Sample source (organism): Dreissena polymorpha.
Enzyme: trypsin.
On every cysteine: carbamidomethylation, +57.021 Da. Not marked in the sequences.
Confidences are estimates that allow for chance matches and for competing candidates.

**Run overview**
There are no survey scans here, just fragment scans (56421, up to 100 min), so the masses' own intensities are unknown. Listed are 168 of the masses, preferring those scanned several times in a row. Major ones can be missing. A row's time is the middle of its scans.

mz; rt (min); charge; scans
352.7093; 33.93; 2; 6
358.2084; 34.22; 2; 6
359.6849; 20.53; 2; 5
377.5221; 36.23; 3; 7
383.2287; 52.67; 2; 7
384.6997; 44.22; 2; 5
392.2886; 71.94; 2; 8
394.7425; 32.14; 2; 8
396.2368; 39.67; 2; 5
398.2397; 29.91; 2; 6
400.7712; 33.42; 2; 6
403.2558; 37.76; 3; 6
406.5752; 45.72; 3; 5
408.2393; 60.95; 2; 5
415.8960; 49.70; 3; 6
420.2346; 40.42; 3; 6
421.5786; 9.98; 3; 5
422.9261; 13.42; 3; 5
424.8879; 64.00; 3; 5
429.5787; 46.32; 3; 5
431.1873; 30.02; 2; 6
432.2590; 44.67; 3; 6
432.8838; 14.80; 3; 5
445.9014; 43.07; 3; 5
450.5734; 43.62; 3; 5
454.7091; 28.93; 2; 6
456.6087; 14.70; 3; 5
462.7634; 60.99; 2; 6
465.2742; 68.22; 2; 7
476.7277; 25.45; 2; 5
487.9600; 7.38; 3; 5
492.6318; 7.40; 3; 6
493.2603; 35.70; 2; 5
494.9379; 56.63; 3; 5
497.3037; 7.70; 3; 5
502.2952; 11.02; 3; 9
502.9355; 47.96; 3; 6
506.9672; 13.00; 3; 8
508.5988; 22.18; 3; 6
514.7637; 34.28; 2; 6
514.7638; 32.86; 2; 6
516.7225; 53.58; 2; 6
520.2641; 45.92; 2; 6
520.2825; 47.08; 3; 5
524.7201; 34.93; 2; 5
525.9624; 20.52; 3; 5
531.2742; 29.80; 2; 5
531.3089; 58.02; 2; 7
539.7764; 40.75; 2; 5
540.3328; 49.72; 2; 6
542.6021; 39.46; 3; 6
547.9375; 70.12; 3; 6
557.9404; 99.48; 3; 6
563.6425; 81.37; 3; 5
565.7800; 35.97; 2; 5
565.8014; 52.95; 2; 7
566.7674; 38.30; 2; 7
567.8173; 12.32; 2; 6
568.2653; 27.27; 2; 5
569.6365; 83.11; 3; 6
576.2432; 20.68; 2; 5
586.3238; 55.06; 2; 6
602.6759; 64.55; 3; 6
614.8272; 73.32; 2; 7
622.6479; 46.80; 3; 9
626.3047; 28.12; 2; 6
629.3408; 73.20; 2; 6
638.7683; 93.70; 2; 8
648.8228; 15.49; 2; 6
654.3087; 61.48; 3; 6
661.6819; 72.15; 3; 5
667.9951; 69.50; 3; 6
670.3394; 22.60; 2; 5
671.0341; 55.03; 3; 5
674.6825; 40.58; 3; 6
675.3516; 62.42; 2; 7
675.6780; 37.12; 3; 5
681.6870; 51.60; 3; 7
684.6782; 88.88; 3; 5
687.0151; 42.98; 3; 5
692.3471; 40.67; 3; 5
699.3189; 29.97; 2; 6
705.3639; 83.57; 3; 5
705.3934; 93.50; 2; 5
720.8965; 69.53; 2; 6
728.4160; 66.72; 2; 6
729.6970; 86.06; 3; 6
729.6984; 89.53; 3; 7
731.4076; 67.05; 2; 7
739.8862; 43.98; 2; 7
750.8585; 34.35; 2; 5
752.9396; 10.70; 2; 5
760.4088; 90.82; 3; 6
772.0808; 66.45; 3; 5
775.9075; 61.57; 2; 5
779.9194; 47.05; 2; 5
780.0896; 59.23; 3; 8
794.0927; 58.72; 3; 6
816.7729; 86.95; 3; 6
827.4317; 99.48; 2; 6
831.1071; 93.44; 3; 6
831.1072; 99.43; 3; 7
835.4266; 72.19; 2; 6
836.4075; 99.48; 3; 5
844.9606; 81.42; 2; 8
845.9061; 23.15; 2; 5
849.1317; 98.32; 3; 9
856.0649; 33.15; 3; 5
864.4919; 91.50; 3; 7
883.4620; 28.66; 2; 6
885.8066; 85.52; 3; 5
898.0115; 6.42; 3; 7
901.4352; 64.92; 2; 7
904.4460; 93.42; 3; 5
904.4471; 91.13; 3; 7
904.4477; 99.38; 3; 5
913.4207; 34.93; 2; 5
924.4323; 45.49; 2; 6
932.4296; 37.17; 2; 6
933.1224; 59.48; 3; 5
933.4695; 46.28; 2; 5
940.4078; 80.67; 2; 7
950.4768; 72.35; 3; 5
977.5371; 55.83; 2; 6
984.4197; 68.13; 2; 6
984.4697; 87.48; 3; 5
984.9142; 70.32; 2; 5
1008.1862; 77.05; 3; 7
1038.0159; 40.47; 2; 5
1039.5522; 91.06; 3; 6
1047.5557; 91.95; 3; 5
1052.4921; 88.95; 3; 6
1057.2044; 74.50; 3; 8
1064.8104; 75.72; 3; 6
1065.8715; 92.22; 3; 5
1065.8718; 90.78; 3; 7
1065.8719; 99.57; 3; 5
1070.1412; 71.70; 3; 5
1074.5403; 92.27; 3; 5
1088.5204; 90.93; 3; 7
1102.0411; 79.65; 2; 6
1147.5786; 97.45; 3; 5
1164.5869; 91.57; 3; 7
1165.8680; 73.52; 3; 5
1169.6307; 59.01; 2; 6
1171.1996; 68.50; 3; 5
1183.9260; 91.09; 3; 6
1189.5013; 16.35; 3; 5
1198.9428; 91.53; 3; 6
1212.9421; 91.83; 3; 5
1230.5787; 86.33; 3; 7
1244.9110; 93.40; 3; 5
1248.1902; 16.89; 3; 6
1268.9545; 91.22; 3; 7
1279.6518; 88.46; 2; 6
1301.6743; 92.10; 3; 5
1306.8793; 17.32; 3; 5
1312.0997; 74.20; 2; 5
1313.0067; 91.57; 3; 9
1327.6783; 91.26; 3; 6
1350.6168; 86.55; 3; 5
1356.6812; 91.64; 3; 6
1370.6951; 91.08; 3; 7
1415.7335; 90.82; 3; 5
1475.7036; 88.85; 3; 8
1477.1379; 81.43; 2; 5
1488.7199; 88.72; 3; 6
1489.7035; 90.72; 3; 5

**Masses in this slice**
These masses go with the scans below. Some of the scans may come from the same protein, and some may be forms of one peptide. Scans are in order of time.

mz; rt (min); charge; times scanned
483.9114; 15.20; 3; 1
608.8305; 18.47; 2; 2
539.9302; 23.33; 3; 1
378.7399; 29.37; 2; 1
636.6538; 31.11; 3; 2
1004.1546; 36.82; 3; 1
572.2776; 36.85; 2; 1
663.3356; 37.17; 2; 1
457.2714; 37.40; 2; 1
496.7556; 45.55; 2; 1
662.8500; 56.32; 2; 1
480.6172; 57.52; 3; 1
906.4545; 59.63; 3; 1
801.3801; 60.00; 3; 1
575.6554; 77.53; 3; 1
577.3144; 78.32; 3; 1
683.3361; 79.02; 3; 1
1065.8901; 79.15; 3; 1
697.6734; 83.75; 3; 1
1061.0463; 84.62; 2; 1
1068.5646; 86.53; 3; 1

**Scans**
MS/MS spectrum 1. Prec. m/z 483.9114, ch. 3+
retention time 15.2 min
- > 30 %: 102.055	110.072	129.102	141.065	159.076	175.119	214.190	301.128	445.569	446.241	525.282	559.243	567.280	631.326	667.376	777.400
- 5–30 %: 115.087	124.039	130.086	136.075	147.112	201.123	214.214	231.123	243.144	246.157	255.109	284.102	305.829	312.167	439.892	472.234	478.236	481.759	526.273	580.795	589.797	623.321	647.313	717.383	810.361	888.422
Potential peptides:
* DRESAPPGPPRDR	0.99
Source protein: Eukaryotic translation initiation factor 3 subunit A (DPMN_164992, A0A9D4EW33)
Fragment annotation:
  175.119 y1
  446.241 y3
  481.759 y9++
  525.282 y10++
  589.797 y11++
  445.569 y12+++
  559.243 b5
  810.361 b8
  580.795 b11++
  526.273 y4-NH3
  623.321 y5-NH3
  312.167 y5-NH3++
  777.400 y7-NH3
  255.109 b2-NH3
  478.236 p-NH3+++
  102.055 Imm-E

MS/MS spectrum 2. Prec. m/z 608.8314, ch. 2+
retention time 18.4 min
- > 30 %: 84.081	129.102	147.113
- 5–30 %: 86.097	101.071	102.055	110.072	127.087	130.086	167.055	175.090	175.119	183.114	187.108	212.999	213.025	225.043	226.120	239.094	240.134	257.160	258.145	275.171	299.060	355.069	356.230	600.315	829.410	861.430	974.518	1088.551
Potential peptides:
* KNLSQEELQK	0.98
Source protein: Eukaryotic translation initiation factor 3 subunit A (DPMN_164992, A0A9D4EW33)
Fragment annotation:
  147.113 y1
  275.171 y2
  861.430 y7
  974.518 y8
  1088.551 y9
  356.230 b3
  829.410 b7
  129.102 y1-H2O
  130.086 y1-NH3
  257.160 y2-H2O
  258.145 y2-NH3
  226.120 b2-NH3
  600.315 p-NH3++
  84.081 Imm-K-NH3
  86.097 Imm-L/I
  101.071 Imm-Q
  102.055 Imm-E

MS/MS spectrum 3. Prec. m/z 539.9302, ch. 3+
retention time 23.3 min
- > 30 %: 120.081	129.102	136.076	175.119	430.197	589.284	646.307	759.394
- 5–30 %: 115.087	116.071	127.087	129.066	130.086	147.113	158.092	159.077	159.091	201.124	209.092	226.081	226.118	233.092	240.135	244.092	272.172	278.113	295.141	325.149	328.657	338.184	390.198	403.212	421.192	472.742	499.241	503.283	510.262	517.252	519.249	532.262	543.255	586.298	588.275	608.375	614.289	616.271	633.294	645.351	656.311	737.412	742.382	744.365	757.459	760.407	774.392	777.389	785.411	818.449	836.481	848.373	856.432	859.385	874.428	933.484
Potential peptides:
* ASDRGEKDLGGGGGWR	0.99
Source protein: Eukaryotic translation initiation factor 3 subunit A (DPMN_164992, A0A9D4EW33)
Fragment annotation:
  175.119 y1
  532.262 y5
  589.284 y6
  295.141 y6++
  646.307 y7
  759.394 y8
  874.428 y9
  159.077 b2
  430.197 b4
  616.271 b6
  744.365 b7
  859.385 b8
  158.092 y1-NH3
  421.192 b8-H2O++
  588.275 a6
  159.091 Imm-W

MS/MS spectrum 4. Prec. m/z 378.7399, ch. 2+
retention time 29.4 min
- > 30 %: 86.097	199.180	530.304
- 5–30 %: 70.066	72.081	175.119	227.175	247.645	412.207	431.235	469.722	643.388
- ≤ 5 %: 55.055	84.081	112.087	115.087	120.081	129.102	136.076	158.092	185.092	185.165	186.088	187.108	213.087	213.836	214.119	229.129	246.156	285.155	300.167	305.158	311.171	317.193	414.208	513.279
Potential peptides:
* LIVNAAR	0.98
Source protein: Eukaryotic translation initiation factor 3 subunit A (DPMN_164992, A0A9D4EW33)
Fragment annotation:
  175.119 y1
  246.156 y2
  317.193 y3
  431.235 y4
  530.304 y5
  643.388 y6
  227.175 b2
  158.092 y1-NH3
  229.129 y2-NH3
  300.167 y3-NH3
  414.208 y4-NH3
  513.279 y5-NH3
  199.180 a2
  186.088 int. NA
  214.119 int. VN
  285.155 int. VNA
  72.081 Imm-V
  86.097 Imm-L/I
  112.087 Imm-R-NH3

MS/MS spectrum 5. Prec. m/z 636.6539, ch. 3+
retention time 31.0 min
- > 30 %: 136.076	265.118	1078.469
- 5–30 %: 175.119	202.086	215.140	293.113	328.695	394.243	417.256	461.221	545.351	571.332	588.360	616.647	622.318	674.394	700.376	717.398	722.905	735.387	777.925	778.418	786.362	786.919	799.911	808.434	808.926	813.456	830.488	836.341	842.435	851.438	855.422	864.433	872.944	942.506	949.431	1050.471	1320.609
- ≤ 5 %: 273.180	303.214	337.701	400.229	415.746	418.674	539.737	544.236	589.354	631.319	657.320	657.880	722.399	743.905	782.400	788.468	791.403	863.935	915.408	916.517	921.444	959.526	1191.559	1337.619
Potential peptides: no peptide assigned

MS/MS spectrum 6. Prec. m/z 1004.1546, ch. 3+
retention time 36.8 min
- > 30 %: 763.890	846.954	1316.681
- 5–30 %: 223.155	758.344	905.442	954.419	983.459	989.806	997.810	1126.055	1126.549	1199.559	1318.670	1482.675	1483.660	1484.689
Potential peptides:
* RGGGATEEPKSEPADNQPWRPAGATSWR selected as M+2	0.60
Source protein: Eukaryotic translation initiation factor 3 subunit A (DPMN_164992, A0A9D4EW33), if the peptide is right
Fragment annotation:
  763.890 y13++
  905.442 y16++
  1126.055 y20++
  758.344 b8
  1199.559 b12
  1482.675 b15
  997.810 p-NH3+++
  1126.549 y20++ 13C

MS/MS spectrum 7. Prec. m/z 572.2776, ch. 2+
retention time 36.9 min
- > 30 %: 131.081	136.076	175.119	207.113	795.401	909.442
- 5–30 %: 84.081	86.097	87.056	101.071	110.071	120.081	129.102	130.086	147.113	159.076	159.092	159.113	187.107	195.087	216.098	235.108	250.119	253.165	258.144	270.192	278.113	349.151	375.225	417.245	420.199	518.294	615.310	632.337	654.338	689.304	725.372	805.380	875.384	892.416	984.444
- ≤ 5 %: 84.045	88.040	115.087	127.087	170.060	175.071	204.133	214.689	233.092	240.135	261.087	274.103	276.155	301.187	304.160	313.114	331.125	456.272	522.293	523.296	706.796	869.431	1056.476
Potential peptides:
* AYNYNTLER	0.99
Source protein: Uncharacterized protein (DPMN_161731, A0A9D4EQ55)
Fragment annotation:
  175.119 y1
  304.160 y2
  417.245 y3
  518.294 y4
  632.337 y5
  795.401 y6
  909.442 y7
  235.108 b2
  349.151 b3
  615.310 y5-NH3
  892.416 y7-NH3
  207.113 a2
  216.098 int. NT
  250.119 int. YN-CO
  278.113 int. YN
  84.045 Imm-E-H2O
  86.097 Imm-L/I
  87.056 Imm-N
  136.076 Imm-Y

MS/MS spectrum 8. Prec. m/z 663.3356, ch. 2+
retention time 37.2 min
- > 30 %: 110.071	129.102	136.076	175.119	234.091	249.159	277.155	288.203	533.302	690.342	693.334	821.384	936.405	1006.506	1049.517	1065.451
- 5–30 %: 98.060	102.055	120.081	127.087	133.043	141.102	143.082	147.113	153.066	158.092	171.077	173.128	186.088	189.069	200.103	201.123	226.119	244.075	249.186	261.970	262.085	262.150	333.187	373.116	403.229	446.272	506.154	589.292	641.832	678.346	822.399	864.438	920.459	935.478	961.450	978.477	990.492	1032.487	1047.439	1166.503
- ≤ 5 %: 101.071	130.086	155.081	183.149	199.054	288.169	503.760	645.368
Potential peptides:
* YLANK(carb)CSIASR	0.90
Source protein: Nucleolar protein 56 (DPMN_168281, A0A9D4IVS5)
Fragment annotation:
  175.119 y1
  262.150 y2
  333.187 y3
  446.272 y4
  533.302 y5
  693.334 y6
  864.438 y7
  978.477 y8
  1049.517 y9
  277.155 b2
  158.092 y1-NH3
  961.450 y8-NH3
  1032.487 y9-NH3
  249.159 a2
  133.043 Imm-C(cam)
  136.076 Imm-Y

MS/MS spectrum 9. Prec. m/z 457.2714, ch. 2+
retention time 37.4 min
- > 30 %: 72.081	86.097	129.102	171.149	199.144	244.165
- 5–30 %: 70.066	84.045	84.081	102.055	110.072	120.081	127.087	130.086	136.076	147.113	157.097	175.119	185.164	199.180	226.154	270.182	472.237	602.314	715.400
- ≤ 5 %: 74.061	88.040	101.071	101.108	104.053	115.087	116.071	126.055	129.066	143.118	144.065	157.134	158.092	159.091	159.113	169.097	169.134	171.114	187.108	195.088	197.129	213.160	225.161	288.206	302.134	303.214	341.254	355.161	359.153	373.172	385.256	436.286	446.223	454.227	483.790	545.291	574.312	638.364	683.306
Potential peptides:
* VVLGVSDPK	0.99
Source protein: Nucleolar protein 56 (DPMN_168281, A0A9D4IVS5)
Fragment annotation:
  147.113 y1
  244.165 y2
  446.223 y4
  545.291 y5
  602.314 y6
  715.400 y7
  199.144 b2
  129.102 y1-H2O
  130.086 y1-NH3
  226.154 y2-H2O
  171.149 a2
  143.118 int. LG-CO
  157.097 int. GV
  159.113 int. VS-CO
  169.097 int. VS-H2O
  171.114 int. LG
  185.164 int. VL-CO
  187.108 int. VS
  213.160 int. VL
  270.182 int. VLG
  302.134 int. VSD
  359.153 int. GVSD
  70.066 Imm-P
  72.081 Imm-V
  84.081 Imm-K-NH3
  86.097 Imm-L/I
  88.040 Imm-D
  101.108 Imm-K

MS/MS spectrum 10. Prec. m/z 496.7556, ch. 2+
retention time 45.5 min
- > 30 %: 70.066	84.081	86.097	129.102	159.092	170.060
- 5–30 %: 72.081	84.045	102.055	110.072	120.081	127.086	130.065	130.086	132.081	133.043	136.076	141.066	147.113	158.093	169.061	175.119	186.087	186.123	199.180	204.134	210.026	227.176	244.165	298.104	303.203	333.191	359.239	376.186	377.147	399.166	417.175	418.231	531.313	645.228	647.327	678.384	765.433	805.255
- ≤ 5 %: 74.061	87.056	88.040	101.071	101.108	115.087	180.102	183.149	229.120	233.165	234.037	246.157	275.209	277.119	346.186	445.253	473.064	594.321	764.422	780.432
Potential peptides:
* ANEFIDVGK	0.99
Source protein: Eukaryotic translation initiation factor 3 subunit A (DPMN_164992, A0A9D4EW33)
Fragment annotation:
  147.113 y1
  204.134 y2
  303.203 y3
  418.231 y4
  531.313 y5
  678.384 y6
  186.087 b2
  129.102 y1-H2O
  130.086 y1-NH3
  186.123 y2-H2O
  169.061 b2-NH3
  298.104 b3-NH3
  158.093 a2
  376.186 int. FID
  72.081 Imm-V
  84.045 Imm-E-H2O
  84.081 Imm-K-NH3
  86.097 Imm-L/I
  87.056 Imm-N
  88.040 Imm-D
  101.108 Imm-K
  102.055 Imm-E
  120.081 Imm-F

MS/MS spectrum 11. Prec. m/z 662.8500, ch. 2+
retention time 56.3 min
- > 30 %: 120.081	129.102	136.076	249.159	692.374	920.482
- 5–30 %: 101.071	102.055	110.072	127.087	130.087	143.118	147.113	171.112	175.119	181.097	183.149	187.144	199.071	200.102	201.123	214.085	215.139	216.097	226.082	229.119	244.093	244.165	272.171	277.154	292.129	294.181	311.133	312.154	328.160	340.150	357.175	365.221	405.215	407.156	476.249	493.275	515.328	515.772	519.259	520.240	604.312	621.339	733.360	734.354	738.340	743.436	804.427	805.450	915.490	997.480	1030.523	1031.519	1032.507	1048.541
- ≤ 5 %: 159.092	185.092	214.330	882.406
Potential peptides:
* LYQDIAQQAFK	0.99
Source protein: Eukaryotic translation initiation factor 3 subunit A (DPMN_164992, A0A9D4EW33)
Fragment annotation:
  147.113 y1
  294.181 y2
  365.221 y3
  493.275 y4
  621.339 y5
  692.374 y6
  805.450 y7
  920.482 y8
  1048.541 y9
  277.154 b2
  405.215 b3
  520.240 b4
  1031.519 b9
  129.102 y1-H2O
  130.087 y1-NH3
  476.249 y4-NH3
  604.312 y5-NH3
  1030.523 y9-H2O
  515.772 y9-H2O++
  249.159 a2
  200.102 int. AQ
  201.123 int. DI-CO
  216.097 int. QD-CO
  229.119 int. DI
  244.093 int. QD
  292.129 int. YQ
  328.160 int. AQQ
  357.175 int. QDI
  407.156 int. YQD
  101.071 Imm-Q
  120.081 Imm-F
  136.076 Imm-Y

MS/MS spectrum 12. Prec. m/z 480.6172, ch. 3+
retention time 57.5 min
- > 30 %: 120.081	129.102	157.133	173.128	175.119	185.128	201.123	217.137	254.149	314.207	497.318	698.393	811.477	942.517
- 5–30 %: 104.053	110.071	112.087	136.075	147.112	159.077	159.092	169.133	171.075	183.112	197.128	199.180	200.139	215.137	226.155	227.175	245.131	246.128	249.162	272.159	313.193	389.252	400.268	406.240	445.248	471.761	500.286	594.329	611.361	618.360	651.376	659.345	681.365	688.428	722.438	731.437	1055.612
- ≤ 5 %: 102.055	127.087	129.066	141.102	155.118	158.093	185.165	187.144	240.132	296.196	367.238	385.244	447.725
Potential peptides:
* LASLLMLSNPPKR	0.99
Source protein: Eukaryotic translation initiation factor 3 subunit A (DPMN_164992, A0A9D4EW33)
Fragment annotation:
  175.119 y1
  400.268 y3
  497.318 y4
  249.162 y4++
  611.361 y5
  698.393 y6
  811.477 y7
  406.240 y7++
  942.517 y8
  471.761 y8++
  185.128 b2
  272.159 b3
  385.244 b4
  158.093 y1-NH3
  594.329 y5-NH3
  681.365 y6-NH3
  254.149 b3-H2O
  367.238 b4-H2O
  157.133 a2
  159.077 int. AS
  173.128 int. SL-CO
  183.112 int. SL-H2O
  199.180 int. LL-CO
  201.123 int. SL
  217.137 int. LM-CO
  226.155 int. PK
  227.175 int. LL
  245.131 int. LM
  296.196 int. SLL-H2O
  314.207 int. SLL
  445.248 int. SLLM
  104.053 Imm-M
  112.087 Imm-R-NH3

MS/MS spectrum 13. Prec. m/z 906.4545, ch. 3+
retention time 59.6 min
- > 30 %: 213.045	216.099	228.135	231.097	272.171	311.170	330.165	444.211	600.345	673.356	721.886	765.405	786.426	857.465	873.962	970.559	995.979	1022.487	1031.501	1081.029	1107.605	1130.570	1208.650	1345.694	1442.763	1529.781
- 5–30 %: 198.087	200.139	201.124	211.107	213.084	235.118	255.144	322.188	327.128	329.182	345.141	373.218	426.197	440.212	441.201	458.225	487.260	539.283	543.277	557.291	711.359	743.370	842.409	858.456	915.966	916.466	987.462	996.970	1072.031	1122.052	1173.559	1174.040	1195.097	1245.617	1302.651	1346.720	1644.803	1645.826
Potential peptides:
* INTEVVACSVDSPHTHLAWINTPR	0.99
Source protein: Thioredoxin peroxidase (DPMN_052952, A0A9D4CM38)
Fragment annotation:
  272.171 y2
  373.218 y3
  487.260 y4
  600.345 y5
  786.426 y6
  857.465 y7
  970.559 y8
  1107.605 y9
  1208.650 y10
  1345.694 y11
  673.356 y11++
  1442.763 y12
  721.886 y12++
  1529.781 y13
  765.405 y13++
  1644.803 y14
  915.966 y16++
  995.979 y17++
  1031.501 y18++
  1081.029 y19++
  1130.570 y20++
  1195.097 y21++
  1245.617 y22++
  1302.651 y23++
  228.135 b2
  329.182 b3
  458.225 b4
  557.291 b5
  255.144 y2-NH3
  987.462 y17-NH3++
  1022.487 y18-H2O++
  1072.031 y19-H2O++
  1122.052 y20-NH3++
  211.107 b2-NH3
  311.170 b3-H2O
  440.212 b4-H2O
  441.201 b4-NH3
  539.283 b5-H2O
  200.139 a2
  198.087 int. NT-H2O
  216.099 int. NT
  231.097 int. TE
  235.118 int. PH
  322.188 int. HLA
  327.128 int. NTE-H2O
  330.165 int. TEV
  345.141 int. NTE
  444.211 int. NTEV
  916.466 y16++ 13C

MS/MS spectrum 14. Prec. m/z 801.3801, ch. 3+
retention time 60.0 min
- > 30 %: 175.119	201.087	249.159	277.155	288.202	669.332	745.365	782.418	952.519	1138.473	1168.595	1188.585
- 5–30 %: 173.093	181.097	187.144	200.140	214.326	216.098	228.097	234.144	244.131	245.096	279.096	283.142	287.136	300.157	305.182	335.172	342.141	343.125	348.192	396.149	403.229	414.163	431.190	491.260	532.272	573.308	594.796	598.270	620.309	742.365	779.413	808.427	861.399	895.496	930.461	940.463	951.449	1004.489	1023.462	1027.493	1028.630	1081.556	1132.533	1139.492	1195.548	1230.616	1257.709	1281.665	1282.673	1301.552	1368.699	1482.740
Potential peptides:
* SGTNALDNM(ox)NSISEGIIHEDLR	0.99
Source protein: Nucleolar protein 56 (DPMN_168281, A0A9D4IVS5)
Fragment annotation:
  175.119 y1
  288.202 y2
  403.229 y3
  532.272 y4
  669.332 y5
  335.172 y5++
  782.418 y6
  895.496 y7
  952.519 y8
  1081.556 y9
  1168.595 y10
  1281.665 y11
  1368.699 y12
  1482.740 y13
  431.190 b5
  228.097 b3-H2O
  342.141 b4-H2O
  343.125 b4-NH3
  414.163 b5-NH3
  216.098 int. TN
  287.136 int. TNA
  300.157 int. ALD
  1282.673 y11 13C

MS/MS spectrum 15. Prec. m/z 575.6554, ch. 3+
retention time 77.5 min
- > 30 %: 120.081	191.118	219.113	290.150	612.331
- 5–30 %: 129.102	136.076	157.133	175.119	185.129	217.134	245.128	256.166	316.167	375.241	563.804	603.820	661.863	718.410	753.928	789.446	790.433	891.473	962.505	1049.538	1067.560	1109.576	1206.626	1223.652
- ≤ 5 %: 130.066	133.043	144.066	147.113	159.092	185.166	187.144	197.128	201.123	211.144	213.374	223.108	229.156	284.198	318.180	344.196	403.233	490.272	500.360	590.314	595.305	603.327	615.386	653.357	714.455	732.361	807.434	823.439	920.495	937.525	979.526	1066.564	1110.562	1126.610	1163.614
Potential peptides:
* FAALVPFATSFRLER	0.99
Source protein: Eukaryotic translation initiation factor 3 subunit A (DPMN_164992, A0A9D4EW33)
Fragment annotation:
  175.119 y1
  807.434 y6
  979.526 y8
  490.272 y8++
  1126.610 y9
  563.804 y9++
  1223.652 y10
  612.331 y10++
  661.863 y11++
  718.410 y12++
  753.928 y13++
  789.446 y14++
  219.113 b2
  290.150 b3
  403.233 b4
  790.433 y6-NH3
  891.473 y7-NH3
  962.505 y8-NH3
  1109.576 y9-NH3
  1206.626 y10-NH3
  603.327 y10-H2O++
  603.820 y10-NH3++
  653.357 y11-NH3++
  191.118 a2
  375.241 a4
  157.133 int. AL-CO
  185.129 int. AL
  197.128 int. VP
  217.134 int. PF-CO
  245.128 int. PF
  256.166 int. AAL
  284.198 int. ALV
  316.167 int. PFA
  344.196 int. VPF
  120.081 Imm-F

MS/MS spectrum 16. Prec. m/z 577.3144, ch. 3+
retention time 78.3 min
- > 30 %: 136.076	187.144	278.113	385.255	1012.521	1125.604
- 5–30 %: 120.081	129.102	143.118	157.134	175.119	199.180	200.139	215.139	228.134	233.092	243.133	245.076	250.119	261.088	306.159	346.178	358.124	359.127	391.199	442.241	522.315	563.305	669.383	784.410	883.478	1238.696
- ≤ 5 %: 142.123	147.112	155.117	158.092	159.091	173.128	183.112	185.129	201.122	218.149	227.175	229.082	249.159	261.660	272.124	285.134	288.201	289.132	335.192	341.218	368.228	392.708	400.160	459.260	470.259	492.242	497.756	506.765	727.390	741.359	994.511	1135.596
Potential peptides:
* TLYNILEVDFHPLR	0.99
Source protein: Eukaryotic translation initiation factor 3 subunit A (DPMN_164992, A0A9D4EW33)
Fragment annotation:
  175.119 y1
  288.201 y2
  385.255 y3
  522.315 y4
  261.660 y4++
  669.383 y5
  335.192 y5++
  784.410 y6
  392.708 y6++
  883.478 y7
  442.241 y7++
  1012.521 y8
  506.765 y8++
  1125.604 y9
  563.305 y9++
  1238.696 y10
  215.139 b2
  492.242 b4
  158.092 y1-NH3
  368.228 y3-NH3
  994.511 y8-H2O
  497.756 y8-H2O++
  187.144 a2
  199.180 int. IL-CO
  200.139 int. NI-CO
  227.175 int. IL
  228.134 int. NI
  243.133 int. LE
  250.119 int. YN-CO
  278.113 int. YN
  285.134 int. FH
  341.218 int. NIL
  391.199 int. LYN
  400.160 int. DFH
  470.259 int. NILE
  120.081 Imm-F
  136.076 Imm-Y

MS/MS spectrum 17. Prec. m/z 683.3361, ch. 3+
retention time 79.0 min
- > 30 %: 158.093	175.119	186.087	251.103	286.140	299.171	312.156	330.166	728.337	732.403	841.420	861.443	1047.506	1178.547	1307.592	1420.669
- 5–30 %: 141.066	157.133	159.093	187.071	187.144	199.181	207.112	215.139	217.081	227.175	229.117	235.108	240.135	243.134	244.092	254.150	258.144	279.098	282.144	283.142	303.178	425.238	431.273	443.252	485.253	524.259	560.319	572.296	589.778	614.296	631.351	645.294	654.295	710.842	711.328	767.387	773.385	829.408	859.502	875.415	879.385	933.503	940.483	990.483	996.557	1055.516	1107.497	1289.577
Potential peptides:
* NAIDTLLEMGEETAEKQR	0.99
Source protein: Eukaryotic translation initiation factor 3 subunit A (DPMN_164992, A0A9D4EW33)
Fragment annotation:
  175.119 y1
  303.178 y2
  431.273 y3
  560.319 y4
  631.351 y5
  732.403 y6
  861.443 y7
  990.483 y8
  1047.506 y9
  524.259 y9++
  1178.547 y10
  589.778 y10++
  1307.592 y11
  654.295 y11++
  1420.669 y12
  710.842 y12++
  767.387 y13++
  875.415 y15++
  186.087 b2
  299.171 b3
  1289.577 y11-H2O
  645.294 y11-H2O++
  282.144 b3-NH3
  158.093 a2
  187.071 int. GE
  187.144 int. TL-CO
  199.181 int. LL-CO
  215.139 int. TL
  217.081 int. DT
  227.175 int. LL
  229.117 int. ID
  240.135 int. EK-H2O
  243.134 int. LE
  258.144 int. EK
  312.156 int. IDT-H2O
  330.166 int. IDT
  443.252 int. IDTL

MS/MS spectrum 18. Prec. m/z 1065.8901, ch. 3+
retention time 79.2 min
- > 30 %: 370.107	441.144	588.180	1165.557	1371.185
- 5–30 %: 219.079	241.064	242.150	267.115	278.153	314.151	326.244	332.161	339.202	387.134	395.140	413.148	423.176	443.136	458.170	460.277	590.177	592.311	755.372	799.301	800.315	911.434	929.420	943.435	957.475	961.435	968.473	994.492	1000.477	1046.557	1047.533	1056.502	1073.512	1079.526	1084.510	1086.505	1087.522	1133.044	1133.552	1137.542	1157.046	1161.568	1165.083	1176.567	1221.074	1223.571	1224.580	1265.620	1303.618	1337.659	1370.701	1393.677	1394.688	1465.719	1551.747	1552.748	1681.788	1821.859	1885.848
Potential peptides:
* IVLQPIQKPDRDEWGSGLDAMEAALALEK selected as M+2	0.80
* IVLQ(deam)PIQKPDRDEWGSGLDAMEAALALEK selected as M+1	0.05
Source protein: Ferritin (DPMN_005114, A0A9D4RTK9)
Fragment annotation for the first candidate:
  460.277 y4
  1046.557 y10
  1137.542 y21++
  1265.620 y23++
  326.244 b3

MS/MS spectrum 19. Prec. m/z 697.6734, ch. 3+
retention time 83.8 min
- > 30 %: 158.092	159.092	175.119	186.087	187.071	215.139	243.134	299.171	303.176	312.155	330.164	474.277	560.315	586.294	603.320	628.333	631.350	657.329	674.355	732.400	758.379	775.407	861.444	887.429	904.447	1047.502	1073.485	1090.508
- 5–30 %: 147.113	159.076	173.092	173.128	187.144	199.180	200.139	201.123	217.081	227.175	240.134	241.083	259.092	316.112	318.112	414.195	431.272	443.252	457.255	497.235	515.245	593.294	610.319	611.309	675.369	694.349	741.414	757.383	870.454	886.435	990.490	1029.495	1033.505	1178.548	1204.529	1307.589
Against scan 17, this peptide measures about 43.01 Da heavier. The peaks in common include scan 17's b2, b3, y1 and y2. Shifted by that mass: that scan's y3 to 474.277, y4 to 603.320, y5 to 674.355, y6 to 775.407, y7 to 904.447.
Potential peptides:
* NAIDTLLEMGEETAEK(carb)QR	0.90
Source protein: Eukaryotic translation initiation factor 3 subunit A (DPMN_164992, A0A9D4EW33)
Fragment annotation:
  175.119 y1
  303.176 y2
  474.277 y3
  603.320 y4
  674.355 y5
  775.407 y6
  904.447 y7
  1090.508 y9
  186.087 b2
  299.171 b3
  414.195 b4
  515.245 b5
  628.333 b6
  741.414 b7
  870.454 b8
  457.255 y3-NH3
  586.294 y4-NH3
  657.329 y5-NH3
  758.379 y6-NH3
  886.435 y7-H2O
  887.429 y7-NH3
  1073.485 y9-NH3
  1204.529 y10-NH3
  497.235 b5-H2O
  610.319 b6-H2O
  611.309 b6-NH3
  158.092 a2
  159.076 int. GE-CO
  173.092 int. TA
  187.071 int. GE
  187.144 int. TL-CO
  199.180 int. LL-CO
  215.139 int. TL
  217.081 int. DT
  227.175 int. LL
  241.083 int. EE-H2O
  243.134 int. LE
  259.092 int. EE
  312.155 int. IDT-H2O
  316.112 int. GEE
  318.112 int. EMG
  330.164 int. IDT
  443.252 int. IDTL

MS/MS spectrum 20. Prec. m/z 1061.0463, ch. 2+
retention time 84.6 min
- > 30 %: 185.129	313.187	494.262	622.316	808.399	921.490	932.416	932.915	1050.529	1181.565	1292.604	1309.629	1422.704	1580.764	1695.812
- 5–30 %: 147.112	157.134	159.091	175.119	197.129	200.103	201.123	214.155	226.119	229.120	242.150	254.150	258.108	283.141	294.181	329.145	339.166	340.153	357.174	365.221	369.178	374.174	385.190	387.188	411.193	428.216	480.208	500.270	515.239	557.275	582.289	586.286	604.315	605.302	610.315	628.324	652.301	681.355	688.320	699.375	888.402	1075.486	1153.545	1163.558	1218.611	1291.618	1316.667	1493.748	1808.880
Potential peptides:
* LAQLDSAIQMELWQEAFK	0.90
Source protein: Eukaryotic translation initiation factor 3 subunit A (DPMN_164992, A0A9D4EW33)
Fragment annotation:
  147.112 y1
  294.181 y2
  365.221 y3
  494.262 y4
  622.316 y5
  808.399 y6
  921.490 y7
  1050.529 y8
  1181.565 y9
  1309.629 y10
  1422.704 y11
  1493.748 y12
  1580.764 y13
  1695.812 y14
  1808.880 y15
  185.129 b2
  313.187 b3
  628.324 b6
  699.375 b7
  604.315 y5-H2O
  605.302 y5-NH3
  1163.558 y9-H2O
  582.289 y9-H2O++
  1291.618 y10-H2O
  1292.604 y10-NH3
  610.315 b6-H2O
  681.355 b7-H2O
  157.134 a2
  200.103 int. AQ
  201.123 int. LD-CO
  214.155 int. QL-CO
  229.120 int. LD
  242.150 int. QL
  258.108 int. QE
  329.145 int. QEA
  357.174 int. QLD
  374.174 int. MEL
  387.188 int. LDSA
  428.216 int. AQLD
  557.275 int. ELWQ
  159.091 Imm-W

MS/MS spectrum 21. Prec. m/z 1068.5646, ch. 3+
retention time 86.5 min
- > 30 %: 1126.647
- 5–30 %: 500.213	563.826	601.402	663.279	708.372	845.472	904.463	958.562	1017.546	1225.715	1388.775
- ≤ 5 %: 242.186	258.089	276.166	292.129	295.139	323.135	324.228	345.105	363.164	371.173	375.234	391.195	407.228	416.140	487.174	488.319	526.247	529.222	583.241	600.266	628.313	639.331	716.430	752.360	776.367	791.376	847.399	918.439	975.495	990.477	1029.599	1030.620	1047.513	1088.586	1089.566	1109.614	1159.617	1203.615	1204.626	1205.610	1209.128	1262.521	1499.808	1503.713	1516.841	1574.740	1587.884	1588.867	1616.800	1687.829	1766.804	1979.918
Potential peptides:
* IKPCIEYIAANDDLAQYVPALEDIIVTR	0.98
Source protein: Eukaryotic translation initiation factor 3 subunit A (DPMN_164992, A0A9D4EW33)
Fragment annotation:
  276.166 y2
  375.234 y3
  488.319 y4
  601.402 y5
  716.430 y6
  845.472 y7
  958.562 y8
  1029.599 y9
  1126.647 y10
  563.826 y10++
  1225.715 y11
  1388.775 y12
  1516.841 y13
  1587.884 y14
  242.186 b2
  904.463 b7
  1017.546 b8
  1088.586 b9
  1159.617 b10
  1503.713 b13
  752.360 b13++
  1616.800 b14
  1687.829 b15
  1109.614 y10-NH3
  1499.808 y13-NH3
  258.089 int. PC
  292.129 int. QY
  345.105 int. NDD
  363.164 int. AQY
  371.173 int. PCI
  391.195 int. QYV
  416.140 int. ANDD
  500.213 int. PCIE
  526.247 int. PALED
  639.331 int. PALEDI
  663.279 int. PCIEY
  776.367 int. PCIEYI

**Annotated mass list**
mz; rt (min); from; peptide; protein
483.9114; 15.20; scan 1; DRESAPPGPPRDR; Eukaryotic translation initiation factor 3 subunit A (A0A9D4EW33)
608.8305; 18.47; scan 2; KNLSQEELQK; Eukaryotic translation initiation factor 3 subunit A (A0A9D4EW33)
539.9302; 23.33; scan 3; ASDRGEKDLGGGGGWR; Eukaryotic translation initiation factor 3 subunit A (A0A9D4EW33)
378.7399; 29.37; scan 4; LIVNAAR; Eukaryotic translation initiation factor 3 subunit A (A0A9D4EW33)
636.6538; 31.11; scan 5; unknown; -
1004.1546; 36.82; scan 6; RGGGATEEPKSEPADNQPWRPAGATSWR selected as M+2 (uncertain); Eukaryotic translation initiation factor 3 subunit A (A0A9D4EW33), if the peptide is right
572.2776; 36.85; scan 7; AYNYNTLER; Uncharacterized protein (A0A9D4EQ55)
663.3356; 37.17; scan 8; YLANK(carb)CSIASR; Nucleolar protein 56 (A0A9D4IVS5)
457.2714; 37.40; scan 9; VVLGVSDPK; Nucleolar protein 56 (A0A9D4IVS5)
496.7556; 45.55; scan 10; ANEFIDVGK; Eukaryotic translation initiation factor 3 subunit A (A0A9D4EW33)
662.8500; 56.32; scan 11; LYQDIAQQAFK; Eukaryotic translation initiation factor 3 subunit A (A0A9D4EW33)
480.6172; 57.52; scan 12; LASLLMLSNPPKR; Eukaryotic translation initiation factor 3 subunit A (A0A9D4EW33)
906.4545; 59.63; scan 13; INTEVVACSVDSPHTHLAWINTPR; Thioredoxin peroxidase (A0A9D4CM38)
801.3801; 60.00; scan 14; SGTNALDNM(ox)NSISEGIIHEDLR; Nucleolar protein 56 (A0A9D4IVS5)
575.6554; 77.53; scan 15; FAALVPFATSFRLER; Eukaryotic translation initiation factor 3 subunit A (A0A9D4EW33)
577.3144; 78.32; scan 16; TLYNILEVDFHPLR; Eukaryotic translation initiation factor 3 subunit A (A0A9D4EW33)
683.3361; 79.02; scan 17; NAIDTLLEMGEETAEKQR; Eukaryotic translation initiation factor 3 subunit A (A0A9D4EW33)
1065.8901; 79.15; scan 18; IVLQPIQKPDRDEWGSGLDAMEAALALEK selected as M+2 (uncertain); Ferritin (A0A9D4RTK9)
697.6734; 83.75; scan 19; NAIDTLLEMGEETAEK(carb)QR; Eukaryotic translation initiation factor 3 subunit A (A0A9D4EW33)
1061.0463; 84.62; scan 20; LAQLDSAIQMELWQEAFK; Eukaryotic translation initiation factor 3 subunit A (A0A9D4EW33)
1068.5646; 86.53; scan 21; IKPCIEYIAANDDLAQYVPALEDIIVTR; Eukaryotic translation initiation factor 3 subunit A (A0A9D4EW33)

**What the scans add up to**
- Scans 1, 2, 3, 4, 10, 11, 12, 15, 16, 17, 19, 20 and 21: 12 peptides of Eukaryotic translation initiation factor 3 subunit A (DPMN_164992, A0A9D4EW33). These scans cover residues 15-23, 173-183, 234-251, 308-317, 336-353, 355-367, 389-402, 407-434, 451-472, 1026-1038 and 1162-1177 of its 1299 residues. Scan 6 may belong here too.
- Scans 8, 9 and 14: 3 peptides of Nucleolar protein 56 (DPMN_168281, A0A9D4IVS5). These scans cover residues 57-78, 94-102 and 374-384 of its 538 residues.